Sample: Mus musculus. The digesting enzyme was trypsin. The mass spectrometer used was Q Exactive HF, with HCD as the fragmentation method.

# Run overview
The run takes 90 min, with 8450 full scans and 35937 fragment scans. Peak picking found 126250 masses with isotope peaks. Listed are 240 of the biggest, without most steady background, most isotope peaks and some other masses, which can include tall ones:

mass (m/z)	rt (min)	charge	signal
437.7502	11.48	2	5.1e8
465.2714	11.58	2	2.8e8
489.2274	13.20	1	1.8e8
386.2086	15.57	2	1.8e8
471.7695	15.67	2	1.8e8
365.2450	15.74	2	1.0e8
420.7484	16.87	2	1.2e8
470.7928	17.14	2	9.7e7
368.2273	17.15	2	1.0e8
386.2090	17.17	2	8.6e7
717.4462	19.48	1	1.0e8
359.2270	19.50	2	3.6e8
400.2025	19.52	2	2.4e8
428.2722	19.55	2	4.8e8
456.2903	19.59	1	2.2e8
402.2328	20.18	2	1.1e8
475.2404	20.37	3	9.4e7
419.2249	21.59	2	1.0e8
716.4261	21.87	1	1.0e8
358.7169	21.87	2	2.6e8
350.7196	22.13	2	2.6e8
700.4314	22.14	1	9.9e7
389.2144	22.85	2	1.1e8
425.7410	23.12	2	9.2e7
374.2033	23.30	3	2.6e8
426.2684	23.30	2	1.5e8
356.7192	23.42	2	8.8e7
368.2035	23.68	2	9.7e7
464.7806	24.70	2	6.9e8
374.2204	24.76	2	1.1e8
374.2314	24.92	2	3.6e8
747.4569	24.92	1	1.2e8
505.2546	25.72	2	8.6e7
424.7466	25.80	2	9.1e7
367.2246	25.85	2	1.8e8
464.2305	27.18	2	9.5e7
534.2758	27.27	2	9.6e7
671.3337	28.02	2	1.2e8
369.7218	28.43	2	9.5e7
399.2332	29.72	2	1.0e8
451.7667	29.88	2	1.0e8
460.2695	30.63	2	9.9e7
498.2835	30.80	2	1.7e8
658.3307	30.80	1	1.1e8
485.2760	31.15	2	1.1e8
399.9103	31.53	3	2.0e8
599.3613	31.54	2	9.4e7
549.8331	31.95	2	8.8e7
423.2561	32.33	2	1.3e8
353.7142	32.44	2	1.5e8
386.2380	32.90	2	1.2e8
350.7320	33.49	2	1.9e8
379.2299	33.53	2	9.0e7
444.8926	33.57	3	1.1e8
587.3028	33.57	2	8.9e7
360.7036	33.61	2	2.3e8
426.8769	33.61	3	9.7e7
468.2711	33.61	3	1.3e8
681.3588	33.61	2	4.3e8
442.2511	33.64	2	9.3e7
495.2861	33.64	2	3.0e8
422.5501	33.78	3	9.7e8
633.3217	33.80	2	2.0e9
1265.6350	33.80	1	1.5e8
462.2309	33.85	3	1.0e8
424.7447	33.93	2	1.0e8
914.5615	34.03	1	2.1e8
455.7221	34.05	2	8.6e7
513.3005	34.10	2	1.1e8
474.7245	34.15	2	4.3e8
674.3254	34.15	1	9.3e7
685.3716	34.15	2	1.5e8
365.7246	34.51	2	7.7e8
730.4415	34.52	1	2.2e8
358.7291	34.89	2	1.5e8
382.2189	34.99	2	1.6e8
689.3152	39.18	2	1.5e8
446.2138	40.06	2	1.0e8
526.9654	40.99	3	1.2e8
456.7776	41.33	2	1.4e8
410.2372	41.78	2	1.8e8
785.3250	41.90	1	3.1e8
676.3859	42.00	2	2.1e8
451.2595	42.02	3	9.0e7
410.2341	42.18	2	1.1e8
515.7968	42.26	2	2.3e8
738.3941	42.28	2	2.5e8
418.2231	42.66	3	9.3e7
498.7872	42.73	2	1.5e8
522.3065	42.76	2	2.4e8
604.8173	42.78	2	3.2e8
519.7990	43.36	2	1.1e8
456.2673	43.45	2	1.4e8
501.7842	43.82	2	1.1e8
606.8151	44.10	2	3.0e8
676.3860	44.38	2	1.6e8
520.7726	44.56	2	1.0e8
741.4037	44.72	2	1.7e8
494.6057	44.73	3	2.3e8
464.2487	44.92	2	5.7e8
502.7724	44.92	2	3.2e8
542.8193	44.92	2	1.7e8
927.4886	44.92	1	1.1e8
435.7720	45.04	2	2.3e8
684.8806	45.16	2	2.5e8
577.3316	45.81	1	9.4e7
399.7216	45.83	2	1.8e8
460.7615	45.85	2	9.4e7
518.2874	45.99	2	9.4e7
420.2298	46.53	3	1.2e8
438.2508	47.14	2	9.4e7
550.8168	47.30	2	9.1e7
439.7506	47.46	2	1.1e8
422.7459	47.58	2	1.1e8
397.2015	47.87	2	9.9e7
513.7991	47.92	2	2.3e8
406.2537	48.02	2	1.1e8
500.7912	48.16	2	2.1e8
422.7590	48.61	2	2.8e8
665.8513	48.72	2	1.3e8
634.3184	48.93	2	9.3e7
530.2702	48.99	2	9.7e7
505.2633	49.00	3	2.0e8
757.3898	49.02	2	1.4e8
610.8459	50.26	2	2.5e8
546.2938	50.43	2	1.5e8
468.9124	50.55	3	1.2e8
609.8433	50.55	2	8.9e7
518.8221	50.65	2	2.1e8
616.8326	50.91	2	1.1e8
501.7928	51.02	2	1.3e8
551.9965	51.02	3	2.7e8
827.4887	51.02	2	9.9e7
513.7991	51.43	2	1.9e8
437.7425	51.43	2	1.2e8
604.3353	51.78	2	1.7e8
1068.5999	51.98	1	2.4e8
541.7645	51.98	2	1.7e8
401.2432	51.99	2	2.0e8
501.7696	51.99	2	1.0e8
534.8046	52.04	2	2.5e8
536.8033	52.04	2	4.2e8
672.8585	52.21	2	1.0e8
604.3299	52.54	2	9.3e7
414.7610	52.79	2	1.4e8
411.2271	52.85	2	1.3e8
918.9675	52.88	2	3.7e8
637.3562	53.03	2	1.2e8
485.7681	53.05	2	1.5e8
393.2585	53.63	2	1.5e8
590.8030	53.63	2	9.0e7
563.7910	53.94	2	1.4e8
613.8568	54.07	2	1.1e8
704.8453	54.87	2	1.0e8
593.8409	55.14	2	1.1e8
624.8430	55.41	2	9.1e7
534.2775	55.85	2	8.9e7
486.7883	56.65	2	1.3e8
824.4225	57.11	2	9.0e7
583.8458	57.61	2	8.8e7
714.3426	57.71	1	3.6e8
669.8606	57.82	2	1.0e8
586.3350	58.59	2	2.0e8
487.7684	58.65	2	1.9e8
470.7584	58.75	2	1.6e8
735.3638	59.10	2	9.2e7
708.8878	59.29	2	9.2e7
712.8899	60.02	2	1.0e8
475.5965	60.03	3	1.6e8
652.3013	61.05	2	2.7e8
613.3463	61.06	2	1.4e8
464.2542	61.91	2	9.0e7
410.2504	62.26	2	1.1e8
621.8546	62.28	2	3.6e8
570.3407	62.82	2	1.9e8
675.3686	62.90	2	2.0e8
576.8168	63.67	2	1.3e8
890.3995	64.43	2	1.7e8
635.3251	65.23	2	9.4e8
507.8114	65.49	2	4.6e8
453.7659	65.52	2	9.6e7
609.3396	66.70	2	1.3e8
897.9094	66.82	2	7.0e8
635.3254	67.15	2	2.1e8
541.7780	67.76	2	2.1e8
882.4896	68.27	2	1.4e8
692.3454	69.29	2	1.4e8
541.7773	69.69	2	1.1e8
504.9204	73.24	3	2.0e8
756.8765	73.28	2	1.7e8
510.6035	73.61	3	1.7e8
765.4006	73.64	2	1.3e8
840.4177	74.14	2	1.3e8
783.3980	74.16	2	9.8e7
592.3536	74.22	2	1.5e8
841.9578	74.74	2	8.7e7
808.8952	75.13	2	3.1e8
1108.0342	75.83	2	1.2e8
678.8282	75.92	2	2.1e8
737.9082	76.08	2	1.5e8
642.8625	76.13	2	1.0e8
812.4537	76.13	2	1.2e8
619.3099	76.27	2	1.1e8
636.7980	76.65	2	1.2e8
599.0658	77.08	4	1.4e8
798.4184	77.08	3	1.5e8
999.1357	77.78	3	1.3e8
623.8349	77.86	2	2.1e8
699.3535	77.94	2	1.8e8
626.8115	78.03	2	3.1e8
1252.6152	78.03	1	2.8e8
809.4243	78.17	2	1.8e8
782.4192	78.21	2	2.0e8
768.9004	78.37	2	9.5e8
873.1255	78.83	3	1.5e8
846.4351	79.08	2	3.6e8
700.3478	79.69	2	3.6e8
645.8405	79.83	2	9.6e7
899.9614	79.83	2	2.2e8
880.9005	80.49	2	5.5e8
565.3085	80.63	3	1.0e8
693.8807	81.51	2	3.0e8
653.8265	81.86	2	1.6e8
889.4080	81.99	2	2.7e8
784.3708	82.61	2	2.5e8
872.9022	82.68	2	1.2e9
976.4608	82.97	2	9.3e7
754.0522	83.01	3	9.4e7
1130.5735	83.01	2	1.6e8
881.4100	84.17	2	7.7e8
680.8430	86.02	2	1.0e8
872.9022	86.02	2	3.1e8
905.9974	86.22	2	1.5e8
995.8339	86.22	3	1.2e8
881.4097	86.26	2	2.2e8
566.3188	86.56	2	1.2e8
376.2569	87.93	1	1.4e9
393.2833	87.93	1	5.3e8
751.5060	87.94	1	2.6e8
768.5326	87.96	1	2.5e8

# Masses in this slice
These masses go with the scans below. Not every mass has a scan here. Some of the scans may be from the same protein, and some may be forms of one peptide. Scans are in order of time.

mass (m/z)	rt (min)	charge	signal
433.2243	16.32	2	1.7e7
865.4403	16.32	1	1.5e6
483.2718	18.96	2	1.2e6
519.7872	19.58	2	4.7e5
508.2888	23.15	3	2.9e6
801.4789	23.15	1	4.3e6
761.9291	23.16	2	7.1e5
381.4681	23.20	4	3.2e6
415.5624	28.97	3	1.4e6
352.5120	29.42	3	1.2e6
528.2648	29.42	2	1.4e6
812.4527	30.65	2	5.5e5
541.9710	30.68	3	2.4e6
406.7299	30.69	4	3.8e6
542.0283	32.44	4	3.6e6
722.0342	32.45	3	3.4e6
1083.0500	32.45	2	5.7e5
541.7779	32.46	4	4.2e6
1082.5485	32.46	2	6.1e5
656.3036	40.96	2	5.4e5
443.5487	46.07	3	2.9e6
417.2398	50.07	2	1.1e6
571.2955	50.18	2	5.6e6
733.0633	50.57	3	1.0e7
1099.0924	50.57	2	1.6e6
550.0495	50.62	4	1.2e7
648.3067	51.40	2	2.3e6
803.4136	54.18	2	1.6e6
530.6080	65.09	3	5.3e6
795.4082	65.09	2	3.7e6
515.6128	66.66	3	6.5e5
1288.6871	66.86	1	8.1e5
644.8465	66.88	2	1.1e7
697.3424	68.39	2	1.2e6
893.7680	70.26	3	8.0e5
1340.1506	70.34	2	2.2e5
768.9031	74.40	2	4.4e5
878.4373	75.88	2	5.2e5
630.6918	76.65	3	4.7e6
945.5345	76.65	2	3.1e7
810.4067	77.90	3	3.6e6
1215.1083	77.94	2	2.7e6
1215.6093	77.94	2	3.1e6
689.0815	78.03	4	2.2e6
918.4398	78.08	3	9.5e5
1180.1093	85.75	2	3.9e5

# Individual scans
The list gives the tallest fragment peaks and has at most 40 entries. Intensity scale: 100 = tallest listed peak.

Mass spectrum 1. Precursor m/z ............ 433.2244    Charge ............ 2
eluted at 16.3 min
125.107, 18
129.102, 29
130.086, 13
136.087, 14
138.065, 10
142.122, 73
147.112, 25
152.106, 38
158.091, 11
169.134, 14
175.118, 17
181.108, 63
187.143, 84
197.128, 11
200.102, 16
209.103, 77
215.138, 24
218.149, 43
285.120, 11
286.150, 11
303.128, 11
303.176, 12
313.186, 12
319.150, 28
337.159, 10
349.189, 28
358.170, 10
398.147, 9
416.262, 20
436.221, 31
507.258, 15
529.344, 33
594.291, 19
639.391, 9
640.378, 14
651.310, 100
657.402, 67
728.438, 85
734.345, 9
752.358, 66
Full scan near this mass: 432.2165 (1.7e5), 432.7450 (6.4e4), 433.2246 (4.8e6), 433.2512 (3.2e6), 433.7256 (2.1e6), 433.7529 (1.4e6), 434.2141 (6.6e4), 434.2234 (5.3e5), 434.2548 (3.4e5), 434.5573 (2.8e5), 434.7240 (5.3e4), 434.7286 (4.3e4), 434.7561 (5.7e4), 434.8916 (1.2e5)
Assigned peaks:
129.102	y1-18
130.086	y1-17
147.112	y1
187.143	a2
197.128	b2-18
215.138	b2
218.149	y2
303.128	int GSAS
349.189	y3
436.221	y4
507.258	y5
594.291	y6
651.310	y7
734.345	y8-18
752.358	y8
Interpretation: LTGSASMAK (almost certain, 99%)
From: DNA ligase 1 (Lig1, P37913)

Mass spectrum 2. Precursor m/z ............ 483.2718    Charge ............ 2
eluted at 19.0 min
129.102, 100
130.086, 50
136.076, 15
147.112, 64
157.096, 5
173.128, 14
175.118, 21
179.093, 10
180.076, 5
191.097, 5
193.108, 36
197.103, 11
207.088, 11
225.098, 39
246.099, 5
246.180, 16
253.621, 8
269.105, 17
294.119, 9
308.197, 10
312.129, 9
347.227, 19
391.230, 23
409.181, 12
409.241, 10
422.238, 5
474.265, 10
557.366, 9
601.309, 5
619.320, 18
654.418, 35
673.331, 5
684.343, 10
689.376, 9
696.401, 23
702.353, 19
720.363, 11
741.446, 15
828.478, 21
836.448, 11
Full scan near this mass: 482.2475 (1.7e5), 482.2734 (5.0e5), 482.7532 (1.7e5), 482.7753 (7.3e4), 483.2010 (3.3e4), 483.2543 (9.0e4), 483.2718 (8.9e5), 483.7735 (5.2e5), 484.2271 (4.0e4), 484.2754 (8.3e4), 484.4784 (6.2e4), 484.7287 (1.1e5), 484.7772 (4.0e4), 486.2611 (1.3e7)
Assigned peaks:
129.102	y1-18
130.086	y1-17
147.112	y1
197.103	a2
207.088	b2-18
225.098	b2
246.180	y2
253.621	b5(2+)
294.119	b3-18
308.197	int PPL
312.129	b3
347.227	y3
409.181	b4
409.241	int PPLT
474.265	precursor-18(2+)
557.366	y5
601.309	b6-18
619.320	b6
654.418	y6
702.353	b7-18
720.363	b7
741.446	y7
828.478	y8
Interpretation: HSSPPLTVK (almost certain, 99%)
From: Terf1 (TRF1)-interacting nuclear factor 2 (Tinf2, A0A2I3BRL3)

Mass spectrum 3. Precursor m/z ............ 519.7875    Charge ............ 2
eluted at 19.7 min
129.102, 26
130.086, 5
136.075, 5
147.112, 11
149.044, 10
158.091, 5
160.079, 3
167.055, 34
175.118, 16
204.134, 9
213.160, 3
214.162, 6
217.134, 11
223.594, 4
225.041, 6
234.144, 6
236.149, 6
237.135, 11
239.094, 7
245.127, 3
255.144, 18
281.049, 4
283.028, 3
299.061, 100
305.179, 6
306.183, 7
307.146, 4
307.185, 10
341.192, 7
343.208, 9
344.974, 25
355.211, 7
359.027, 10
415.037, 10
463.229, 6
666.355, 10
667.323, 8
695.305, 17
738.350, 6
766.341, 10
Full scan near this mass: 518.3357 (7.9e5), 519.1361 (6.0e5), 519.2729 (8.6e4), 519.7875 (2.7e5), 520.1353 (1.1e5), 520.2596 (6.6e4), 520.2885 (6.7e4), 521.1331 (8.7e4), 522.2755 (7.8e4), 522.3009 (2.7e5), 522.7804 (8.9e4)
Assigned peaks:
129.102	y1-18
130.086	y1-17
147.112	y1
204.134	y2
341.192	y3
355.211	b3-18
666.355	y6
Interpretation: KPFPIN(+0.98)HGK (more likely than not, 70%) / none of these (less likely, 30%)
From: Ubiquitin carboxyl-terminal hydrolase isozyme L3 (Uchl3, Q9JKB1) (or a close relative), if the peptide is right

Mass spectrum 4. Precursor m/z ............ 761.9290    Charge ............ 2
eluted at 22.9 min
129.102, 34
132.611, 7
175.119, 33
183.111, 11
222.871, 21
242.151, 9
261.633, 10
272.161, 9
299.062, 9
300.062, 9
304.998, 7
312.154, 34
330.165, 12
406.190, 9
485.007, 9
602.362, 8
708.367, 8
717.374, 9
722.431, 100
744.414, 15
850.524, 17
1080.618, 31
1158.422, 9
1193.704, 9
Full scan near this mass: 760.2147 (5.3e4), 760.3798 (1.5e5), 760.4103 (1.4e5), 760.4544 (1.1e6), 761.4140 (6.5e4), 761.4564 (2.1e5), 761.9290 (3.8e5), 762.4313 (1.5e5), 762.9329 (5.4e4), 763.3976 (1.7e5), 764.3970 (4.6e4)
Assigned peaks:
129.102	y1-18
183.111	b2-18
312.154	b3-18
330.165	b3
722.431	y6
850.524	y7
1080.618	y9
1193.704	y10
Interpretation: LSEITEKPPRPQK (highly likely, 90%)
From: NAD-dependent protein deacetylase sirtuin-1 (Sirt1, Q923E4)

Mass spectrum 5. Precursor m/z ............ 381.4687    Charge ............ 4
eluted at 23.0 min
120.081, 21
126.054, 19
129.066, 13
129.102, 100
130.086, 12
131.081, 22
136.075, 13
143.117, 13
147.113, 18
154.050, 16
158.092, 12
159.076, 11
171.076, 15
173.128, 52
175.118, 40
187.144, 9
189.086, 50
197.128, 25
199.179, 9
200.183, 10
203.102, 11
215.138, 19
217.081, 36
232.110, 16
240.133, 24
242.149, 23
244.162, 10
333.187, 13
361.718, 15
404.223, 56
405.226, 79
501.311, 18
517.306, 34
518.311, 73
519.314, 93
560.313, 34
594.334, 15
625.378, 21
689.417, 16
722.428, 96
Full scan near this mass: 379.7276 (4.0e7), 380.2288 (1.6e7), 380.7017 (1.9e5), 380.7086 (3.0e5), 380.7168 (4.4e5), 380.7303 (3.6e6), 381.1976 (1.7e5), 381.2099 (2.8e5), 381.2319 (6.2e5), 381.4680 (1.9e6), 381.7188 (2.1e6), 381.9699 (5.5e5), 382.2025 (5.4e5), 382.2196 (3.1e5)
Assigned peaks:
129.102	y1-18
130.086	y1-17
147.113	y1
173.128	a2
361.718	y6(2+)
625.378	y5
722.428	y6
Interpretation: LSEITEKPPRPQK (highly likely, 90%)
From: NAD-dependent protein deacetylase sirtuin-1 (Sirt1, Q923E4)

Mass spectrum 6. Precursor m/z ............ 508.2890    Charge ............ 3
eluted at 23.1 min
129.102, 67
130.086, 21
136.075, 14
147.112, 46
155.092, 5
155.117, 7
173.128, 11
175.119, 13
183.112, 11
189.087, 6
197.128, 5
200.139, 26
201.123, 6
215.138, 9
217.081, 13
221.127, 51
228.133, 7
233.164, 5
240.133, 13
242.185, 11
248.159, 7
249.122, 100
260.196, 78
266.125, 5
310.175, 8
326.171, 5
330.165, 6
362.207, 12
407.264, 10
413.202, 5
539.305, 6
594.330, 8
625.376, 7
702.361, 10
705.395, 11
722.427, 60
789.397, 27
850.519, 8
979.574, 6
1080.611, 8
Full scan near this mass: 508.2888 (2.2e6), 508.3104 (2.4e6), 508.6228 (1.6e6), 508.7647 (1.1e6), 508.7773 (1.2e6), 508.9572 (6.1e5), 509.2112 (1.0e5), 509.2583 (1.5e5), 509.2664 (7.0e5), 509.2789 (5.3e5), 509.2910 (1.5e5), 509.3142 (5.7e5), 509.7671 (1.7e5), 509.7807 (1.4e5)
The same neutral mass as scan 5, at another charge and at about the same time. The peaks in common include that scan's y1, y5 and y6.
Assigned peaks:
129.102	y1-18
130.086	y1-17
147.112	y1
173.128	a2
183.112	b2-18
201.123	b2
330.165	b3
625.376	y5
705.395	y12(2+)
722.427	y6
850.519	y7
979.574	y8
1080.611	y9
Interpretation: LSEITEKPPRPQK (almost certain, 99%)
From: NAD-dependent protein deacetylase sirtuin-1 (Sirt1, Q923E4)

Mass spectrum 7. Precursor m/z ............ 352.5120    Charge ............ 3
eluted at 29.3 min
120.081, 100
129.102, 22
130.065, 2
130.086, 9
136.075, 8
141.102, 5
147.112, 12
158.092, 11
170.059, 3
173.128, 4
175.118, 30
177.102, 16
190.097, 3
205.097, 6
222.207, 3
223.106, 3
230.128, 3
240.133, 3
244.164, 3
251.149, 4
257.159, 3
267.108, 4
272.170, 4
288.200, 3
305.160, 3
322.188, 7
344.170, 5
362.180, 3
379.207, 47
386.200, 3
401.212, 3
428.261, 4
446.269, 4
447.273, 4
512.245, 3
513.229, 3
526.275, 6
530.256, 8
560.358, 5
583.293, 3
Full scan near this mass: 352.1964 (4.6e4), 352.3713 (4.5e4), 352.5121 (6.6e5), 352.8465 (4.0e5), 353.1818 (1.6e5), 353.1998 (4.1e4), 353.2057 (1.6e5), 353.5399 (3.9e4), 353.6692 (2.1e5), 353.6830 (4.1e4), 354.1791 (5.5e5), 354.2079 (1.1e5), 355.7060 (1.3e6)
Assigned peaks:
120.081	b2-18(2+)
158.092	y1-17
175.118	y1
177.102	int GF-28
205.097	int GF
240.133	b2-17
257.159	b2
305.160	y2-17
322.188	y2
362.180	y3-17
379.207	y3
386.200	b3
512.245	b5-18
513.229	b5-17
526.275	y4
530.256	b5
583.293	y5
Interpretation: KQESGFGFR (almost certain, 99%)
From: Membrane-associated guanylate kinase, WW and PDZ domain-containing protein 3 (Magi3, Q9EQJ9)

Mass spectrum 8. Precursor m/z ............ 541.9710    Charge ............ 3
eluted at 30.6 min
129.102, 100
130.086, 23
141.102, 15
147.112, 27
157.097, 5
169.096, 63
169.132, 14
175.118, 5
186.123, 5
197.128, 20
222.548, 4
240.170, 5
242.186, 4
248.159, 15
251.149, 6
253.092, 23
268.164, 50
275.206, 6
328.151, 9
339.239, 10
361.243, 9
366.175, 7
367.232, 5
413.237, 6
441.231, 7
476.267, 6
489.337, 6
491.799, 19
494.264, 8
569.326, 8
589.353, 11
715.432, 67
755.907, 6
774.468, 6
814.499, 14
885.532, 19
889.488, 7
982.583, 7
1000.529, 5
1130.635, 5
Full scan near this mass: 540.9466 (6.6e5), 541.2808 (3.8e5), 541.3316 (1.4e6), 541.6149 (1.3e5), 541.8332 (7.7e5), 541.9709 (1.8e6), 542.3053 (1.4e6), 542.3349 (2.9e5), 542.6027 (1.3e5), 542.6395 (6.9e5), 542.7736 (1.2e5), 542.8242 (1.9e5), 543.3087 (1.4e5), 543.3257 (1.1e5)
Assigned peaks:
129.102	y1-18
130.086	y1-17
147.112	y1
242.186	b2
589.353	b5-18
755.907	y13(2+)
889.488	y8
1000.529	y9-17
Interpretation: LKEHVQSLETQIAK (highly likely, 90%)
From: Protein BCAP (Odf2l, Q9D478)

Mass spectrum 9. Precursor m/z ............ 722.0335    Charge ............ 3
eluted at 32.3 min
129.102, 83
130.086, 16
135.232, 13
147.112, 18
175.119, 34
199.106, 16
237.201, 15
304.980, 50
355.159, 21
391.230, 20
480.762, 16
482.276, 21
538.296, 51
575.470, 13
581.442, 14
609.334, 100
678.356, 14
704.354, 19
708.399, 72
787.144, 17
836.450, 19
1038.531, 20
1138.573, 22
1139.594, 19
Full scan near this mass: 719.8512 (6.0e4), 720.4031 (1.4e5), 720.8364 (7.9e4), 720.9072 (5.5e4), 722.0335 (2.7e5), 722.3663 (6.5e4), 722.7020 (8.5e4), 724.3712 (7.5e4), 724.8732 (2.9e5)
Assigned peaks:
175.119	y1
355.159	int QPE
482.276	b4-18
538.296	y4
609.334	y5
708.399	y6
836.450	y7
1138.573	y10
Interpretation: KDKQPEQATTSNQVASLYR (highly likely, 90%)
From: DNA ligase 1 (Lig1, P37913)

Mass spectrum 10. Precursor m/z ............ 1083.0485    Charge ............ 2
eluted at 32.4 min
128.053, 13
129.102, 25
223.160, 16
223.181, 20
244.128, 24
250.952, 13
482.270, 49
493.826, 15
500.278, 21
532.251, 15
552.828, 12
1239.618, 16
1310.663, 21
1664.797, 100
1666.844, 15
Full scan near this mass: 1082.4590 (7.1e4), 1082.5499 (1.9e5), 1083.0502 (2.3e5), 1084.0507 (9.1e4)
Assigned peaks:
244.128	b2
482.270	b4-18
500.278	b4
1239.618	y11
1310.663	y12
1664.797	y15
Interpretation: KDKQPEQATTSNQVASLYR via the M+1 peak (about even, 60%) / none of these (about even, 40%)
From: DNA ligase 1 (Lig1, P37913), if the peptide is right

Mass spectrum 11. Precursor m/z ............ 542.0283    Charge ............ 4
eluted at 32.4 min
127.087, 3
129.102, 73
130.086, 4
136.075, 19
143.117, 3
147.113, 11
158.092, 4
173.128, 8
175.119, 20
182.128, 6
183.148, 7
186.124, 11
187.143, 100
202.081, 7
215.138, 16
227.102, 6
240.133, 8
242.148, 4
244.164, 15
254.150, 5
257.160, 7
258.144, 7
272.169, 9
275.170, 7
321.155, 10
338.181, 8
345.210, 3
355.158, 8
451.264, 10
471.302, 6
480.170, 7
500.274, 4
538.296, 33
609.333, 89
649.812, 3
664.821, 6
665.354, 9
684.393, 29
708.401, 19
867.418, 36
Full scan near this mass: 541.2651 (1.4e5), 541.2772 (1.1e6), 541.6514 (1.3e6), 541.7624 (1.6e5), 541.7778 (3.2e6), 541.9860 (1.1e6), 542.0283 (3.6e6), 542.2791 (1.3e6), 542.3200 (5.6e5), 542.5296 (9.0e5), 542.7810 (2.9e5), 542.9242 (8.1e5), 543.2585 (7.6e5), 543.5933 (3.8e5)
Assigned peaks:
136.075	Y immonium
158.092	y1-17
175.119	y1
227.102	b2-17
240.133	int VAS-18
258.144	int VAS
321.155	y2-17
338.181	y2
355.158	int QPE
451.264	y3
538.296	y4
609.333	y5
664.821	b12(2+)
708.401	y6
Interpretation: KDKQPEQATTSNQVASLYR via the M+1 peak (highly likely, 90%)
From: DNA ligase 1 (Lig1, P37913)

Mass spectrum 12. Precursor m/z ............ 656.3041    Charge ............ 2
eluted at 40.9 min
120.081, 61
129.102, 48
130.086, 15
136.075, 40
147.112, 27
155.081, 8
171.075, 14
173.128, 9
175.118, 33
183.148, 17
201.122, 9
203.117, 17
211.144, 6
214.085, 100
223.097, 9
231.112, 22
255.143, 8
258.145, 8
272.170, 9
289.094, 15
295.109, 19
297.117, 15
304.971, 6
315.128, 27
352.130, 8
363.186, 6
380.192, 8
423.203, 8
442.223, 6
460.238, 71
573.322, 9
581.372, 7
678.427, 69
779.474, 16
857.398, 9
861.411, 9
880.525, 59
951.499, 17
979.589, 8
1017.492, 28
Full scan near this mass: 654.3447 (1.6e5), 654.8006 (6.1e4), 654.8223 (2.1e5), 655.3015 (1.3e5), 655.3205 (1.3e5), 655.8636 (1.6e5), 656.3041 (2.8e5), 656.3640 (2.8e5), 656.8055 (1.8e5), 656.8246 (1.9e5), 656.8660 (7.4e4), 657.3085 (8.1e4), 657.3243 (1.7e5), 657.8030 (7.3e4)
Assigned peaks:
120.081	F immonium
129.102	y1-18
130.086	y1-17
147.112	y1
231.112	b2-64
258.145	y2-18
295.109	b2
352.130	b3
363.186	y3
442.223	y4-18
460.238	y4
573.322	y5
861.411	y7
1017.492	y9
Interpretation: FM(+15.99)GVC(+57.02)QLPSEK (almost certain, 99%)
From: DNA polymerase beta (Polb, Q8K409)

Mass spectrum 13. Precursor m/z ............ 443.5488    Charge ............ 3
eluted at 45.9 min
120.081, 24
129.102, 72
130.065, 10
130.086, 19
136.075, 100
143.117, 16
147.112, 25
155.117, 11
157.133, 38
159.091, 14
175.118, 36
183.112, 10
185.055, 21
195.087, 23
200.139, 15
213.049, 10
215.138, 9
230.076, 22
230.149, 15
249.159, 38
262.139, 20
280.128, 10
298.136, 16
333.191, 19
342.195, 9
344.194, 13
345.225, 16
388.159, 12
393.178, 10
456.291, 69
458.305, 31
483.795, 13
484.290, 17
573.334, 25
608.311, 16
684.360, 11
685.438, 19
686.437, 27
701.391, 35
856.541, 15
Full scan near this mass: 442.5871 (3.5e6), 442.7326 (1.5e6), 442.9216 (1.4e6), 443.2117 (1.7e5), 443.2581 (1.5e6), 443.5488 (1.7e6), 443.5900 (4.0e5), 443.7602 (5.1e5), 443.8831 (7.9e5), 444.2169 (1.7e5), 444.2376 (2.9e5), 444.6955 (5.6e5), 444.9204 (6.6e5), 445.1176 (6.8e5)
Assigned peaks:
120.081	F immonium
129.102	y1-18
130.086	y1-17
147.112	y1
159.091	W immonium
200.139	a2
280.128	y4-17(2+)
333.191	y2
Interpretation: NLGHFPSQDWK (about even, 60%) / none of these (about even, 40%)
From: SURP and G-patch domain-containing protein 2 (Sugp2, Q8CH09), if the peptide is right

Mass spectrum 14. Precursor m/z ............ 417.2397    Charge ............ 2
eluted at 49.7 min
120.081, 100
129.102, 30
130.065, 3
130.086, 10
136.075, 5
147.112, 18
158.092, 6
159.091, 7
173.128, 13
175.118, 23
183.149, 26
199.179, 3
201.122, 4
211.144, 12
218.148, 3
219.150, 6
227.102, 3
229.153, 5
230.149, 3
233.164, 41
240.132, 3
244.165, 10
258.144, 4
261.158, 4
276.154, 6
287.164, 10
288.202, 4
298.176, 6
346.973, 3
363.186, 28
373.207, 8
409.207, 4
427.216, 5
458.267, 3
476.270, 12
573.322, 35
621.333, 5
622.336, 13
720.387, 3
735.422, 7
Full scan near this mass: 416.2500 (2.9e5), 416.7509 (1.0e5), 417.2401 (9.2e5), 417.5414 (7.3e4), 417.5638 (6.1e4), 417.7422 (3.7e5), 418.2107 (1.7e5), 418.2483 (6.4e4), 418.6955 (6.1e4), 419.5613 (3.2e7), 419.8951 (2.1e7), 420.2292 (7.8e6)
Assigned peaks:
120.081	F immonium
129.102	y1-18
130.086	y1-17
147.112	y1
173.128	int LS-28
183.149	int PL-28
201.122	int LS
211.144	int PL
233.164	a2
258.144	y2-18
261.158	b2
276.154	y2
287.164	y5(2+)
298.176	int PLS
363.186	y3
427.216	int PLSE
476.270	y4
573.322	y5
720.387	y6
Interpretation: LFPLSEK (almost certain, 99%)
From: THO complex subunit 1 (Thoc1, Q8R3N6)

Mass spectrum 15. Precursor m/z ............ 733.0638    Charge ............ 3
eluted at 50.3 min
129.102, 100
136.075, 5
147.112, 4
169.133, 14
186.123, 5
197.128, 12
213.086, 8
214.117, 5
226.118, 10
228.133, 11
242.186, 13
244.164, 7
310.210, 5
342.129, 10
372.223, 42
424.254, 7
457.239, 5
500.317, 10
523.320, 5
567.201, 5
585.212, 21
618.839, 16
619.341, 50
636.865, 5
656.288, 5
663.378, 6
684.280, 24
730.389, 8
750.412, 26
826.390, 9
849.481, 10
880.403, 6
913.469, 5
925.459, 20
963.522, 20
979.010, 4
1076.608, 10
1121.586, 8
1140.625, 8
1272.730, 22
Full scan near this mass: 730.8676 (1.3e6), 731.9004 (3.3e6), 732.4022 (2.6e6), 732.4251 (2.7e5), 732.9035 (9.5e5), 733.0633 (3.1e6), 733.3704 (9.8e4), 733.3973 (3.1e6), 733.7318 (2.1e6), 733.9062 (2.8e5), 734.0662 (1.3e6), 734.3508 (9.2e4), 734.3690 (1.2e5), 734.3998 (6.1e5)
Assigned peaks:
129.102	y1-18
136.075	Y immonium
147.112	y1
242.186	b2
310.210	int PVL
342.129	int PDE
372.223	y3
424.254	int PVLN
500.317	y4
523.320	int PVLNV
585.212	int PDEGGE
636.865	y11(2+)
663.378	y5
750.412	y6
826.390	b8
849.481	y7
925.459	b9
963.522	y8
1076.608	y9
1121.586	b11
1272.730	y11
Interpretation: LKPDEGGEVPVLNVSYKPQK (almost certain, 99%)
From: ATP-binding cassette sub-family E member 1 (Abce1, P61222)

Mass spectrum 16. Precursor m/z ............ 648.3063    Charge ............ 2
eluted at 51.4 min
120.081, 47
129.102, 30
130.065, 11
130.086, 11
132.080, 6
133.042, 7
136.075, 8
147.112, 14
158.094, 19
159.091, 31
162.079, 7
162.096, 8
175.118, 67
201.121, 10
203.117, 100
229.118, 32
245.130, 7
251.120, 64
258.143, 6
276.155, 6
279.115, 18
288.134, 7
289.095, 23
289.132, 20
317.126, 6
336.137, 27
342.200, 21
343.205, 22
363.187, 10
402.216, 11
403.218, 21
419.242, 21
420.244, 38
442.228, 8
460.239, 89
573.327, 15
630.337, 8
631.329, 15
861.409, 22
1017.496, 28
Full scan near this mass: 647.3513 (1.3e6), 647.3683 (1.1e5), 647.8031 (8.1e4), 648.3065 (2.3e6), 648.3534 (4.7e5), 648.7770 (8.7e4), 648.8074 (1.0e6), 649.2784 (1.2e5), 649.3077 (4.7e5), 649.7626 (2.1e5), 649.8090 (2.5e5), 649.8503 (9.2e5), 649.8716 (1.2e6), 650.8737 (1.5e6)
Compared with scan 12, this peptide measures about 16.00 Da lighter. Recurring here: scan 12's y1, y3, y4, y5, y7 and y9. Moved by the same mass: that scan's b2 to 279.115, b3 to 336.137.
Assigned peaks:
120.081	F immonium
129.102	y1-18
130.086	y1-17
133.042	C(cam) immonium
147.112	y1
251.120	a2
258.143	y2-18
276.155	y2
279.115	b2
288.134	int MGV
317.126	int GVC(+57.02)
336.137	b3
363.187	y3
442.228	y4-18
460.239	y4
573.327	y5
861.409	y7
1017.496	y9
Interpretation: FMGVC(+57.02)QLPSEK (almost certain, 99%)
From: DNA polymerase beta (Polb, Q8K409)

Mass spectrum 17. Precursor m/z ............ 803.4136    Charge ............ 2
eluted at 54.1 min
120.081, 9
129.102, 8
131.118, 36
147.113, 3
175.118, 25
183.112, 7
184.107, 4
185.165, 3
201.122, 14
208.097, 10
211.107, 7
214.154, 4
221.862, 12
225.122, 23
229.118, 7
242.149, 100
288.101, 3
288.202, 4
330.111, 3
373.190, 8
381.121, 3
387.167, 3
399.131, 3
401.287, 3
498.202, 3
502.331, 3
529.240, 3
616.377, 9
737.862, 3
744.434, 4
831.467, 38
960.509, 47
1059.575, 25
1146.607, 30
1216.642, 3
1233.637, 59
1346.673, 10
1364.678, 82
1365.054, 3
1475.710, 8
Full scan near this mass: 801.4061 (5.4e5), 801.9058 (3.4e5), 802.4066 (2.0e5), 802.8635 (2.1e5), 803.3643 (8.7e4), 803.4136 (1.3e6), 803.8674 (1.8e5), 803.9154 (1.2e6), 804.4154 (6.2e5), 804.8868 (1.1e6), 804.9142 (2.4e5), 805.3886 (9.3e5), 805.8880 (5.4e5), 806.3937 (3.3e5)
Assigned peaks:
175.118	y1
201.122	int VE-28
211.107	int VE-18
214.154	a2
225.122	b2-17
229.118	int VE
242.149	b2
288.202	y2
373.190	b3
401.287	y3
502.331	y4
529.240	b5-18
616.377	y5
737.862	y13-18(2+)
744.434	y6
831.467	y7
960.509	y8
1059.575	y9
1146.607	y10
1233.637	y11
1346.673	y12-18
1364.678	y12
1475.710	y13-17
Interpretation: IQMSSVESQNTLLR (almost certain, 99%)
From: TATA element modulatory factor (Tmf1, B9EKI3)

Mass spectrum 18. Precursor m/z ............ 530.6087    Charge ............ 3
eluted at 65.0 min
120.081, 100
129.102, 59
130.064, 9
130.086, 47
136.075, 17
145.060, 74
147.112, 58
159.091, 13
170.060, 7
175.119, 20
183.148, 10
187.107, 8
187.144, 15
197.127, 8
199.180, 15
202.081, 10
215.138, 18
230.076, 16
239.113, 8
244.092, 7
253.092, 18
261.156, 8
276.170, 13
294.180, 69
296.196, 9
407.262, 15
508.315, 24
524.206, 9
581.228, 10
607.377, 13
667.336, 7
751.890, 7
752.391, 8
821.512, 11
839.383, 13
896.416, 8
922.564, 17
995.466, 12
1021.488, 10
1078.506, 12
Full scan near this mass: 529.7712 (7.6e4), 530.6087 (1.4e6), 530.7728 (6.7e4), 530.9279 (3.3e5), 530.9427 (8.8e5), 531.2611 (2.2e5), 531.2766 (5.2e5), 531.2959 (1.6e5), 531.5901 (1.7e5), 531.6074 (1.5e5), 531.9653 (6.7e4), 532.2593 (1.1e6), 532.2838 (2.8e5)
Assigned peaks:
120.081	F immonium
129.102	y1-18
130.086	y1-17
145.060	b2
147.112	y1
187.144	int TL-28
197.127	int TL-18
202.081	b3
215.138	int TL
230.076	int GGD
239.113	int HT
253.092	int DH
261.156	int LF
276.170	y2-18
294.180	y2
407.262	y3
508.315	y4
607.377	y5
751.890	y14(2+)
752.391	y14(2+) isotope
821.512	y7
922.564	y8
Interpretation: SGGDVDHTTLVTLFK (almost certain, 99%)
From: Caspase-2 (Casp2, P29594)

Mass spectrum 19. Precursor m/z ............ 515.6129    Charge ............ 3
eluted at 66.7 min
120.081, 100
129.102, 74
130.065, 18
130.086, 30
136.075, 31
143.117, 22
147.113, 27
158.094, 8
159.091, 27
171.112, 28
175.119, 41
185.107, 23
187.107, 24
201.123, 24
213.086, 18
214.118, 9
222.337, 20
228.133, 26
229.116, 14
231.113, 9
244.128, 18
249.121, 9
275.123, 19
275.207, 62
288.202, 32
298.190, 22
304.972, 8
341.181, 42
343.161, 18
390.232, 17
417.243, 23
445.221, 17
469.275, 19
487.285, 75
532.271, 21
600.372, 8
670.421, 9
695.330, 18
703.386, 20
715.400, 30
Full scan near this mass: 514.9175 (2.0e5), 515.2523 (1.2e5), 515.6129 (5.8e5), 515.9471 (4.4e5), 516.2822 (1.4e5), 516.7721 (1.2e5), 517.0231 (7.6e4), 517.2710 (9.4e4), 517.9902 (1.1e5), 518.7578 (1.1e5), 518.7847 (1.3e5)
Assigned peaks:
120.081	F immonium
129.102	y1-18
130.086	y1-17
143.117	a2
147.113	y1
171.112	b2
187.107	y3-17(2+)
201.123	int VE-28
213.086	int PN(+0.98)
214.118	int GGV
228.133	b3
229.116	int VE
244.128	int N(+0.98)K
275.207	y2
341.181	int PN(+0.98)K
343.161	int NID
390.232	y3
469.275	y4-18
487.285	y4
600.372	y5
715.400	y6
Interpretation: LGGVEFNIDLPN(+0.98)KK (highly likely, 95%)
From: Copper transport protein ATOX1 (Atox1, O08997)

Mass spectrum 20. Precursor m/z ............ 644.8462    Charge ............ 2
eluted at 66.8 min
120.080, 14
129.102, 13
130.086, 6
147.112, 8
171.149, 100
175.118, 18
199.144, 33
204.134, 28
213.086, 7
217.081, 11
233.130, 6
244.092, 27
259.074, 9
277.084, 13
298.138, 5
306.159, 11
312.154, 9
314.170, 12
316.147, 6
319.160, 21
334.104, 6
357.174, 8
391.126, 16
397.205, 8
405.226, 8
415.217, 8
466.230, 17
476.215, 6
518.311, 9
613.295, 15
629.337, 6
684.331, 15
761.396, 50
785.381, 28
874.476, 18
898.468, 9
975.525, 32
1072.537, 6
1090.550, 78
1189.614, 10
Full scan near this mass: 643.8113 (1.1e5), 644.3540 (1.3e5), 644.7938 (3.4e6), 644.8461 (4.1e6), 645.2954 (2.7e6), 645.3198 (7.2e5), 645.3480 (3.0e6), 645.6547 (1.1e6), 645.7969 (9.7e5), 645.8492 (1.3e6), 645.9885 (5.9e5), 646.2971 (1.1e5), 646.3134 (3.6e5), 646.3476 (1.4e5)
Assigned peaks:
171.149	a2
175.118	y1
199.144	b2
217.081	int DT
244.092	int DQ
298.138	int VDT-18
306.159	y2
314.170	b3
316.147	int VDT
357.174	int IDQ
397.205	b4-18
405.226	y3
415.217	b4
518.311	y4
629.337	y5-17
761.396	y6
874.476	y7
975.525	y8
1072.537	y9-18
1090.550	y9
1189.614	y10
Interpretation: VVDTIDQLVMR (almost certain, 99%)
From: SURP and G-patch domain-containing protein 2 (Sugp2, Q8CH09)

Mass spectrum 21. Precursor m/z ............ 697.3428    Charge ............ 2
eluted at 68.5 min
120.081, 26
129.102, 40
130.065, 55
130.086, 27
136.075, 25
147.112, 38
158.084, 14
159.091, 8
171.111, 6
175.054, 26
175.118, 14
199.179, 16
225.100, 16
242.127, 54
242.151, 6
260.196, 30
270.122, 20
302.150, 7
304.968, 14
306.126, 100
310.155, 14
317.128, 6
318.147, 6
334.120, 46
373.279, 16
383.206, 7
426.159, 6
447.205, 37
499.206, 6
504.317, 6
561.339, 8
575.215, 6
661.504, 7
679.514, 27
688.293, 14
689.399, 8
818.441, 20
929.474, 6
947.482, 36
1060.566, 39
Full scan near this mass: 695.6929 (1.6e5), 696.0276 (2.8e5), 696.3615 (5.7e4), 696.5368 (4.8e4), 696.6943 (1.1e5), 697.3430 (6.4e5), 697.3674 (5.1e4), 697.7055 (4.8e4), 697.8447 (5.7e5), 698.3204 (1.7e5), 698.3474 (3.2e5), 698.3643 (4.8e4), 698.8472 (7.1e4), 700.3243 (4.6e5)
Assigned peaks:
129.102	y1-18
130.086	y1-17
147.112	y1
159.091	W immonium
260.196	y2
270.122	b2-64
302.150	int GMI
306.126	a2
317.128	int QGM
334.120	b2
373.279	y3
383.206	b3-64
447.205	b3
504.317	y4
561.339	y5
689.399	y6
818.441	y7
929.474	y8-18
947.482	y8
1060.566	y9
Interpretation: M(+15.99)WLEEQGMILK (almost certain, 99%)
From: DNA ligase 1 (Lig1, P37913)

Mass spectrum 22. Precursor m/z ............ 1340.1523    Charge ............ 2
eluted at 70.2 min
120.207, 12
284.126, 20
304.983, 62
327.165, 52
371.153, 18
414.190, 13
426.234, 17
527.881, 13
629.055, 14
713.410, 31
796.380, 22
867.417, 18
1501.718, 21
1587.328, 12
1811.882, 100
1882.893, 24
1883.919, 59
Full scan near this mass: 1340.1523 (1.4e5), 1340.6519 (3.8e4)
Assigned peaks:
327.165	int PSAA
371.153	b4
426.234	int PSAAV
713.410	y6
796.380	b9
867.417	b10
1501.718	y15
1811.882	y19
1882.893	y20
Interpretation: SPGEPSAAVAPAAAGC(+57.02)EAASAAAPAALWR via the M+1 peak (about even, 60%) / none of these (about even, 40%)
From: NAD-dependent protein deacetylase sirtuin-1 (Sirt1, Q923E4), if the peptide is right

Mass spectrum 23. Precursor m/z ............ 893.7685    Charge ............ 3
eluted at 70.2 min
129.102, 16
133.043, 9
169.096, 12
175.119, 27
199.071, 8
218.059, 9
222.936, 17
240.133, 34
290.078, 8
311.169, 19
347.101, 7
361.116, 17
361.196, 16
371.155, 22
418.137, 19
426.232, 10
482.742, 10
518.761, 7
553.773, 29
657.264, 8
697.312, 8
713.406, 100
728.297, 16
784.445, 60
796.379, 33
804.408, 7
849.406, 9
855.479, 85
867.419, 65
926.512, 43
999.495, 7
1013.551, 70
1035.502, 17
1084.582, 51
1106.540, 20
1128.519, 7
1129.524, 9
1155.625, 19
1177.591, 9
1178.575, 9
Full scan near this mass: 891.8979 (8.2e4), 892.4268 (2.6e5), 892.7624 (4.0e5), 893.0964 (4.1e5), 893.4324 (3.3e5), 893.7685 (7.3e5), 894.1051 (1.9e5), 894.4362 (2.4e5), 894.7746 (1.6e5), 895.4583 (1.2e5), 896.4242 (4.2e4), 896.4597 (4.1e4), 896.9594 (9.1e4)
Assigned peaks:
133.043	C(cam) immonium
169.096	int AP
175.119	y1
218.059	int GC(+57.02)
240.133	int APA
290.078	int C(+57.02)E
311.169	int APAA
347.101	int GC(+57.02)E
361.116	int C(+57.02)EA
361.196	y2
371.155	b4
418.137	int AGC(+57.02)E
426.232	int PSAAV
697.312	b8
713.406	y6
784.445	y7
796.379	b9
849.406	b10-18
855.479	y8
867.419	b10
926.512	y9
1013.551	y10
1035.502	b12
1084.582	y11
1106.540	b13
1155.625	y12
1177.591	b14
Interpretation: SPGEPSAAVAPAAAGC(+57.02)EAASAAAPAALWR via the M+1 peak (almost certain, 99%)
From: NAD-dependent protein deacetylase sirtuin-1 (Sirt1, Q923E4)

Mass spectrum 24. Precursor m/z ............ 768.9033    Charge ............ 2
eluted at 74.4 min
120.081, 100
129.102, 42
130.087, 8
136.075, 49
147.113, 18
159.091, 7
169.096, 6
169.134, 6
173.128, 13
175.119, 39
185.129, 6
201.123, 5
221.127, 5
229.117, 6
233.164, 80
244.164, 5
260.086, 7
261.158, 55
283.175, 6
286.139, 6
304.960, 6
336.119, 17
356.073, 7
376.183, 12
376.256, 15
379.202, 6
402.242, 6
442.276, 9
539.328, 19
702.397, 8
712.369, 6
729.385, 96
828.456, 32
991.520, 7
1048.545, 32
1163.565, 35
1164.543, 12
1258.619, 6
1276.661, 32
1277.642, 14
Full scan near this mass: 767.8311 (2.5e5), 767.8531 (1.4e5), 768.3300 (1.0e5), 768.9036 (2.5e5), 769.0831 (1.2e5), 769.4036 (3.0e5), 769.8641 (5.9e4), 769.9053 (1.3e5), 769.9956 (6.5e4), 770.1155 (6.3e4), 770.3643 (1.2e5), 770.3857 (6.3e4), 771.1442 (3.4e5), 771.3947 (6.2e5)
Assigned peaks:
120.081	F immonium
136.075	Y immonium
175.119	y1
201.123	int LD-28
229.117	int LD
233.164	a2
261.158	b2
286.139	int LDG
336.119	int DGY
402.242	y3
712.369	y12(2+)
729.385	y6
828.456	y7
991.520	y8
1048.545	y9
1163.565	y10
1258.619	y11-18
1276.661	y11
Interpretation: IFLDGYVPTENLR (almost certain, 99%)
From: ATP-binding cassette sub-family E member 1 (Abce1, P61222)

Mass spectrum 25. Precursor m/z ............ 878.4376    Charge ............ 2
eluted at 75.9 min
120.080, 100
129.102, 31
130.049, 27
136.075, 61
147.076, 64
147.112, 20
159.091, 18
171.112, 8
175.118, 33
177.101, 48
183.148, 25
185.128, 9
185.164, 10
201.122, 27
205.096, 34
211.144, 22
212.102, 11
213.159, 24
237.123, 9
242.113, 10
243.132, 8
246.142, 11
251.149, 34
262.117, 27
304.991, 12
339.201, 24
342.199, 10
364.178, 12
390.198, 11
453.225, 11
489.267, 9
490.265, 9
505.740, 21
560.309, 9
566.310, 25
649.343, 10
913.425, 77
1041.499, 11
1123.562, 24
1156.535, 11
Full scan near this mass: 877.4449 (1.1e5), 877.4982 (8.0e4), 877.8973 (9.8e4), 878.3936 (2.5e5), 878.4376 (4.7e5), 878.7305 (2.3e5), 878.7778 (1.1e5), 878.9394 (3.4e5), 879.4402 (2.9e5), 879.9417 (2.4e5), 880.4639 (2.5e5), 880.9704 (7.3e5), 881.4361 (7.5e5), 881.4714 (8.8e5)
Assigned peaks:
130.049	y1-17
147.076	y1
246.142	y2
251.149	b2
339.201	int PLQ
364.178	b3-18
453.225	b4
505.740	b9(2+)
566.310	b5
649.343	b6-18
913.425	b8
1123.562	b10
Interpretation: HLMALTMDPLQTASVQ (almost certain, 99%)
From: Adenylosuccinate lyase (Adsl, P54822)

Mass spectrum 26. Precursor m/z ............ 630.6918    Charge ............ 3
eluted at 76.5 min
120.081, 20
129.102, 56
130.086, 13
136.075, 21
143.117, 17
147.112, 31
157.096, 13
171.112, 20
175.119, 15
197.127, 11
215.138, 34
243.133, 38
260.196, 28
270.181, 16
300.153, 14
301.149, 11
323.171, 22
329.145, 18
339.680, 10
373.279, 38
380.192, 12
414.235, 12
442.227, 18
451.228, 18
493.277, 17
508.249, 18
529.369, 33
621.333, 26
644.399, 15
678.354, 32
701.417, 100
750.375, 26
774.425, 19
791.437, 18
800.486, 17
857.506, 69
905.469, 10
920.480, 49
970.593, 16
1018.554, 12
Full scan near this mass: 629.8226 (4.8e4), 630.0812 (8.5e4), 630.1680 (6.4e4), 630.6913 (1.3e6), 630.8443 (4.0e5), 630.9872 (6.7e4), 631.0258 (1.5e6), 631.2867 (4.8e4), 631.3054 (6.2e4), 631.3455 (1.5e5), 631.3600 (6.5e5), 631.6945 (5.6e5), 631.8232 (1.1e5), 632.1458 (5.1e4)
Assigned peaks:
129.102	y1-18
130.086	y1-17
143.117	a2
147.112	y1
157.096	int GV
171.112	b2
215.138	int LE-28
243.133	int LE
260.196	y2
270.181	int LGV
300.153	int GLE
323.171	int PPQ
329.145	int GVGD
373.279	y3
380.192	int GPPQ
451.228	int PPQQ
493.277	b5
508.249	int PPQQG
529.369	y5
621.333	b6
644.399	y6
678.354	b7
701.417	y7
791.437	b8
800.486	y8
857.506	y9
920.480	b9
970.593	y10
Interpretation: LGPPQQGLELGVGDGVLLK (almost certain, 99%)
From: DNA ligase 1 (Lig1, P37913)

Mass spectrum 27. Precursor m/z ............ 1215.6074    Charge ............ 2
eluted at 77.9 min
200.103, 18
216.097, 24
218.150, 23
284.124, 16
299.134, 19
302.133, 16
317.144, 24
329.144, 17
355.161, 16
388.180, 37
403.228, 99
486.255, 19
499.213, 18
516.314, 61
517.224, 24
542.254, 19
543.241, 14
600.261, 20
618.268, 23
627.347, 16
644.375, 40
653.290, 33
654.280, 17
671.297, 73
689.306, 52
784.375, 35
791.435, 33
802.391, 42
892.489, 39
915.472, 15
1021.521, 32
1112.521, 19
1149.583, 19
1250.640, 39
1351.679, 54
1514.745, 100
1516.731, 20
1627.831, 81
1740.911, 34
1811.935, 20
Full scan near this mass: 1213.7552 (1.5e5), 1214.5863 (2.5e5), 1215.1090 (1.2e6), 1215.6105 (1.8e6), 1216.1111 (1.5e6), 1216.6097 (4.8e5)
Assigned peaks:
200.103	int QA
216.097	int SQ
218.150	y2
284.124	int AET-18
299.134	b3-18
302.133	int AET
317.144	b3
329.144	int QAE
388.180	b4
403.228	y4
499.213	b5-18
516.314	y5
517.224	b5
600.261	b6-18
618.268	b6
627.347	y6-17
644.375	y6
671.297	b7-18
689.306	b7
784.375	b8-18
791.435	y7
802.391	b8
892.489	y8
915.472	b9
1021.521	y9
1149.583	y10
1250.640	y11
1351.679	y12
1514.745	y13
1627.831	y14
1740.911	y15
1811.935	y16
Interpretation: TSQAETAIIYTTQETFQIGQAK via the M+1 peak (almost certain, 99%)
From: Transketolase-like protein 1 (Tktl1, Q99MX0)

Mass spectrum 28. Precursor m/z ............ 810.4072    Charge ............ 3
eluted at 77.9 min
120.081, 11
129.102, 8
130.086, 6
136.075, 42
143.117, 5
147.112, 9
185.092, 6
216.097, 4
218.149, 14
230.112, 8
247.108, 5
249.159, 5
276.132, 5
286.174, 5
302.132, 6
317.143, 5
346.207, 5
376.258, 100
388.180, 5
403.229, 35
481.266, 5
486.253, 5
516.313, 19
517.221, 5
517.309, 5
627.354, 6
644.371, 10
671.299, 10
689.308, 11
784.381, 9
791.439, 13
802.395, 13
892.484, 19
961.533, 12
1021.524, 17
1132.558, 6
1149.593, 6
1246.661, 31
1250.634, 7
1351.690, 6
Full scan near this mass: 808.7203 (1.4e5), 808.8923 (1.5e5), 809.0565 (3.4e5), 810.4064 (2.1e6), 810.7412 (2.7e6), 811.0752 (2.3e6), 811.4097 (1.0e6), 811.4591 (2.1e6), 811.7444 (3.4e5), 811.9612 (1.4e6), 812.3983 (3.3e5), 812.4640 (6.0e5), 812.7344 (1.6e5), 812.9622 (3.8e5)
Assigned peaks:
120.081	F immonium
129.102	y1-18
130.086	y1-17
136.075	Y immonium
147.112	y1
216.097	int SQ
218.149	y2
230.112	int TQ
276.132	int FQ
286.174	int TAI
302.132	int AET
317.143	b3
346.207	y3
388.180	b4
403.229	y4
516.313	y5
517.221	b5
644.371	y6
671.299	b7-18
689.308	b7
784.381	b8-18
791.439	y7
802.395	b8
892.484	y8
1021.524	y9
1132.558	y10-17
1149.593	y10
1250.634	y11
1351.690	y12
Interpretation: TSQAETAIIYTTQETFQIGQAK (almost certain, 99%)
From: Transketolase-like protein 1 (Tktl1, Q99MX0)

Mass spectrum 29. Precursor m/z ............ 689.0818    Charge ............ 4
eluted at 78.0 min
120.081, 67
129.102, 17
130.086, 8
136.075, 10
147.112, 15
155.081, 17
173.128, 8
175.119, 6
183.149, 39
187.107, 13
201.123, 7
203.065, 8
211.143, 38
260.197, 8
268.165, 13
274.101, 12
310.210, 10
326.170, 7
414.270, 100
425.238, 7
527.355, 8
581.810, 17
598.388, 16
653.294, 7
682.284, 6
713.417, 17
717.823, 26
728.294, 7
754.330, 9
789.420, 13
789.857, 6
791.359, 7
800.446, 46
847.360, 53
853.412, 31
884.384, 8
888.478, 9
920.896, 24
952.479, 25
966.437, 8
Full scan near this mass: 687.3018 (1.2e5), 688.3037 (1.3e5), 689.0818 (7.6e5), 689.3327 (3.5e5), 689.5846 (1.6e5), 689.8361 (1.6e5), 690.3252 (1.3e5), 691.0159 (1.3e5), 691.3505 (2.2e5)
Assigned peaks:
120.081	F immonium
129.102	y1-18
130.086	y1-17
147.112	y1
155.081	int PG
173.128	int LS-28
183.149	int IP-28
201.123	int LS
203.065	int SD
211.143	int IP
260.197	y2
268.165	int IPG
274.101	int SDA
414.270	y4
527.355	y5
598.388	y6
682.284	b7
713.417	y7
754.330	b14(2+)
789.857	b15(2+)
800.446	y8
847.360	b16(2+)
920.896	b17(2+)
966.437	b9
Interpretation: GSDPSTHQRPPSEMADFLSDAIPGLK (almost certain, 99%)
From: TBC1 domain family member 15 (Tbc1d15, Q9CXF4)

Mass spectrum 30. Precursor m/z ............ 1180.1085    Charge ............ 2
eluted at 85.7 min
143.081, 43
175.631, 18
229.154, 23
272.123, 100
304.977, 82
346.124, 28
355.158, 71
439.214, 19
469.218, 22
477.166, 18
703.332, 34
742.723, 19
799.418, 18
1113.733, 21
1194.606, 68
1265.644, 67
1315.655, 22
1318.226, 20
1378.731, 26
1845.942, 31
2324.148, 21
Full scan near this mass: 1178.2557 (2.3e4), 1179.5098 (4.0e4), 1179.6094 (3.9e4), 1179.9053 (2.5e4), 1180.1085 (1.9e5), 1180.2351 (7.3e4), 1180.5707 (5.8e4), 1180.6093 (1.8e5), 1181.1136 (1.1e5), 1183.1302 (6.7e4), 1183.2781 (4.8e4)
Assigned peaks:
143.081	b2
272.123	b3
355.158	int PEQ
439.214	y3
1194.606	y10
1265.644	y11
1378.731	y12
1845.942	y16
Interpretation: AAELEPEQLLAWQGLASLYEK (highly likely, 90%)
From: Superkiller complex protein 3 (Skic3, F8VPK0)

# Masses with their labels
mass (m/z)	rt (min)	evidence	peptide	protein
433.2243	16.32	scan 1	LTGSASMAK	Lig1
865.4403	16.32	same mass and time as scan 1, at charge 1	LTGSASMAK	Lig1
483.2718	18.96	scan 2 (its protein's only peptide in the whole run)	HSSPPLTVK	Tinf2 (rests on one peptide)
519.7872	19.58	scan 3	KPFPIN(+0.98)HGK (uncertain)	Uchl3 (or a close relative), if the peptide is right
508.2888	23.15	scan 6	LSEITEKPPRPQK	Sirt1
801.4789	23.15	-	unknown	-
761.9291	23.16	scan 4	LSEITEKPPRPQK	Sirt1
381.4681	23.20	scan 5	LSEITEKPPRPQK	Sirt1
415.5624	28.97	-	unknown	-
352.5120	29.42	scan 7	KQESGFGFR	Magi3
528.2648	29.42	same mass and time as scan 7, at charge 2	KQESGFGFR	Magi3
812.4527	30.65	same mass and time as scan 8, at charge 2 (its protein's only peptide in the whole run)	LKEHVQSLETQIAK	Odf2l (rests on one peptide)
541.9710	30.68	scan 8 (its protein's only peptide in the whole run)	LKEHVQSLETQIAK	Odf2l (rests on one peptide)
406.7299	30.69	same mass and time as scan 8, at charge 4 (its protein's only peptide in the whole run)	LKEHVQSLETQIAK	Odf2l (rests on one peptide)
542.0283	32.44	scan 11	KDKQPEQATTSNQVASLYR via the M+1 peak	Lig1
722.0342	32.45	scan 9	KDKQPEQATTSNQVASLYR	Lig1
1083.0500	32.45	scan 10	KDKQPEQATTSNQVASLYR via the M+1 peak (uncertain)	Lig1, if the peptide is right
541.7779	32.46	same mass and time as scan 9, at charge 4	KDKQPEQATTSNQVASLYR	Lig1
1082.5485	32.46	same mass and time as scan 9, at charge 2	KDKQPEQATTSNQVASLYR	Lig1
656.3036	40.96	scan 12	FM(+15.99)GVC(+57.02)QLPSEK	Polb
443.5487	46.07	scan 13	NLGHFPSQDWK (uncertain)	Sugp2, if the peptide is right
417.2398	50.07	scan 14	LFPLSEK	Thoc1
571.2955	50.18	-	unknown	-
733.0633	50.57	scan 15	LKPDEGGEVPVLNVSYKPQK	Abce1
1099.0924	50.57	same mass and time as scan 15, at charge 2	LKPDEGGEVPVLNVSYKPQK	Abce1
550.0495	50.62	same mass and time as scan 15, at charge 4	LKPDEGGEVPVLNVSYKPQK	Abce1
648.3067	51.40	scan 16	FMGVC(+57.02)QLPSEK	Polb
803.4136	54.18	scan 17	IQMSSVESQNTLLR	Tmf1
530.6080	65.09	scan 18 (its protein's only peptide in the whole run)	SGGDVDHTTLVTLFK	Casp2 (rests on one peptide)
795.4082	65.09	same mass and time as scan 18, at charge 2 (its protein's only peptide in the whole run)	SGGDVDHTTLVTLFK	Casp2 (rests on one peptide)
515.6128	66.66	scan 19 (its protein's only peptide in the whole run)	LGGVEFNIDLPN(+0.98)KK	Atox1 (rests on one peptide)
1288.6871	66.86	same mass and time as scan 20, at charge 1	VVDTIDQLVMR	Sugp2
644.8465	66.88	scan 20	VVDTIDQLVMR	Sugp2
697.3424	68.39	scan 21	M(+15.99)WLEEQGMILK	Lig1
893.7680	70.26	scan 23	SPGEPSAAVAPAAAGC(+57.02)EAASAAAPAALWR via the M+1 peak	Sirt1
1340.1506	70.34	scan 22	SPGEPSAAVAPAAAGC(+57.02)EAASAAAPAALWR via the M+1 peak (uncertain)	Sirt1, if the peptide is right
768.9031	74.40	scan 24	IFLDGYVPTENLR	Abce1
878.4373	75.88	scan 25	HLMALTMDPLQTASVQ	Adsl
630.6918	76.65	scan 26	LGPPQQGLELGVGDGVLLK	Lig1
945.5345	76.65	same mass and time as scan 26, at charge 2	LGPPQQGLELGVGDGVLLK	Lig1
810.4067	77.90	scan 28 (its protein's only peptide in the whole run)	TSQAETAIIYTTQETFQIGQAK	Tktl1 (rests on one peptide)
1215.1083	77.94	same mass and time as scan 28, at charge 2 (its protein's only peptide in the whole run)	TSQAETAIIYTTQETFQIGQAK	Tktl1 (rests on one peptide)
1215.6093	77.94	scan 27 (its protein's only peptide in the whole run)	TSQAETAIIYTTQETFQIGQAK via the M+1 peak	Tktl1 (rests on one peptide)
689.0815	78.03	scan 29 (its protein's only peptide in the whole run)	GSDPSTHQRPPSEMADFLSDAIPGLK	Tbc1d15 (rests on one peptide)
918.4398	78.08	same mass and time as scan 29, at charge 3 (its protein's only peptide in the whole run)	GSDPSTHQRPPSEMADFLSDAIPGLK	Tbc1d15 (rests on one peptide)
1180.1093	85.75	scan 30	AAELEPEQLLAWQGLASLYEK	Skic3

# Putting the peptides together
- Scans 1, 9, 11, 21 and 26: 4 peptides of DNA ligase 1 (Lig1, P37913). These scans cover residues 336-354, 412-420, 492-502 and 878-896 of its 916 residues. Scan 10 may belong here too.
- Scans 4, 5, 6 and 23: 2 peptides of NAD-dependent protein deacetylase sirtuin-1 (Sirt1, Q923E4). These scans cover residues 46-74 and 499-511 of its 737 residues. Scan 22 may belong here too.
- Scans 15 and 24: 2 peptides of ATP-binding cassette sub-family E member 1 (Abce1, P61222). These scans cover residues 311-323 and 396-415 of its 599 residues.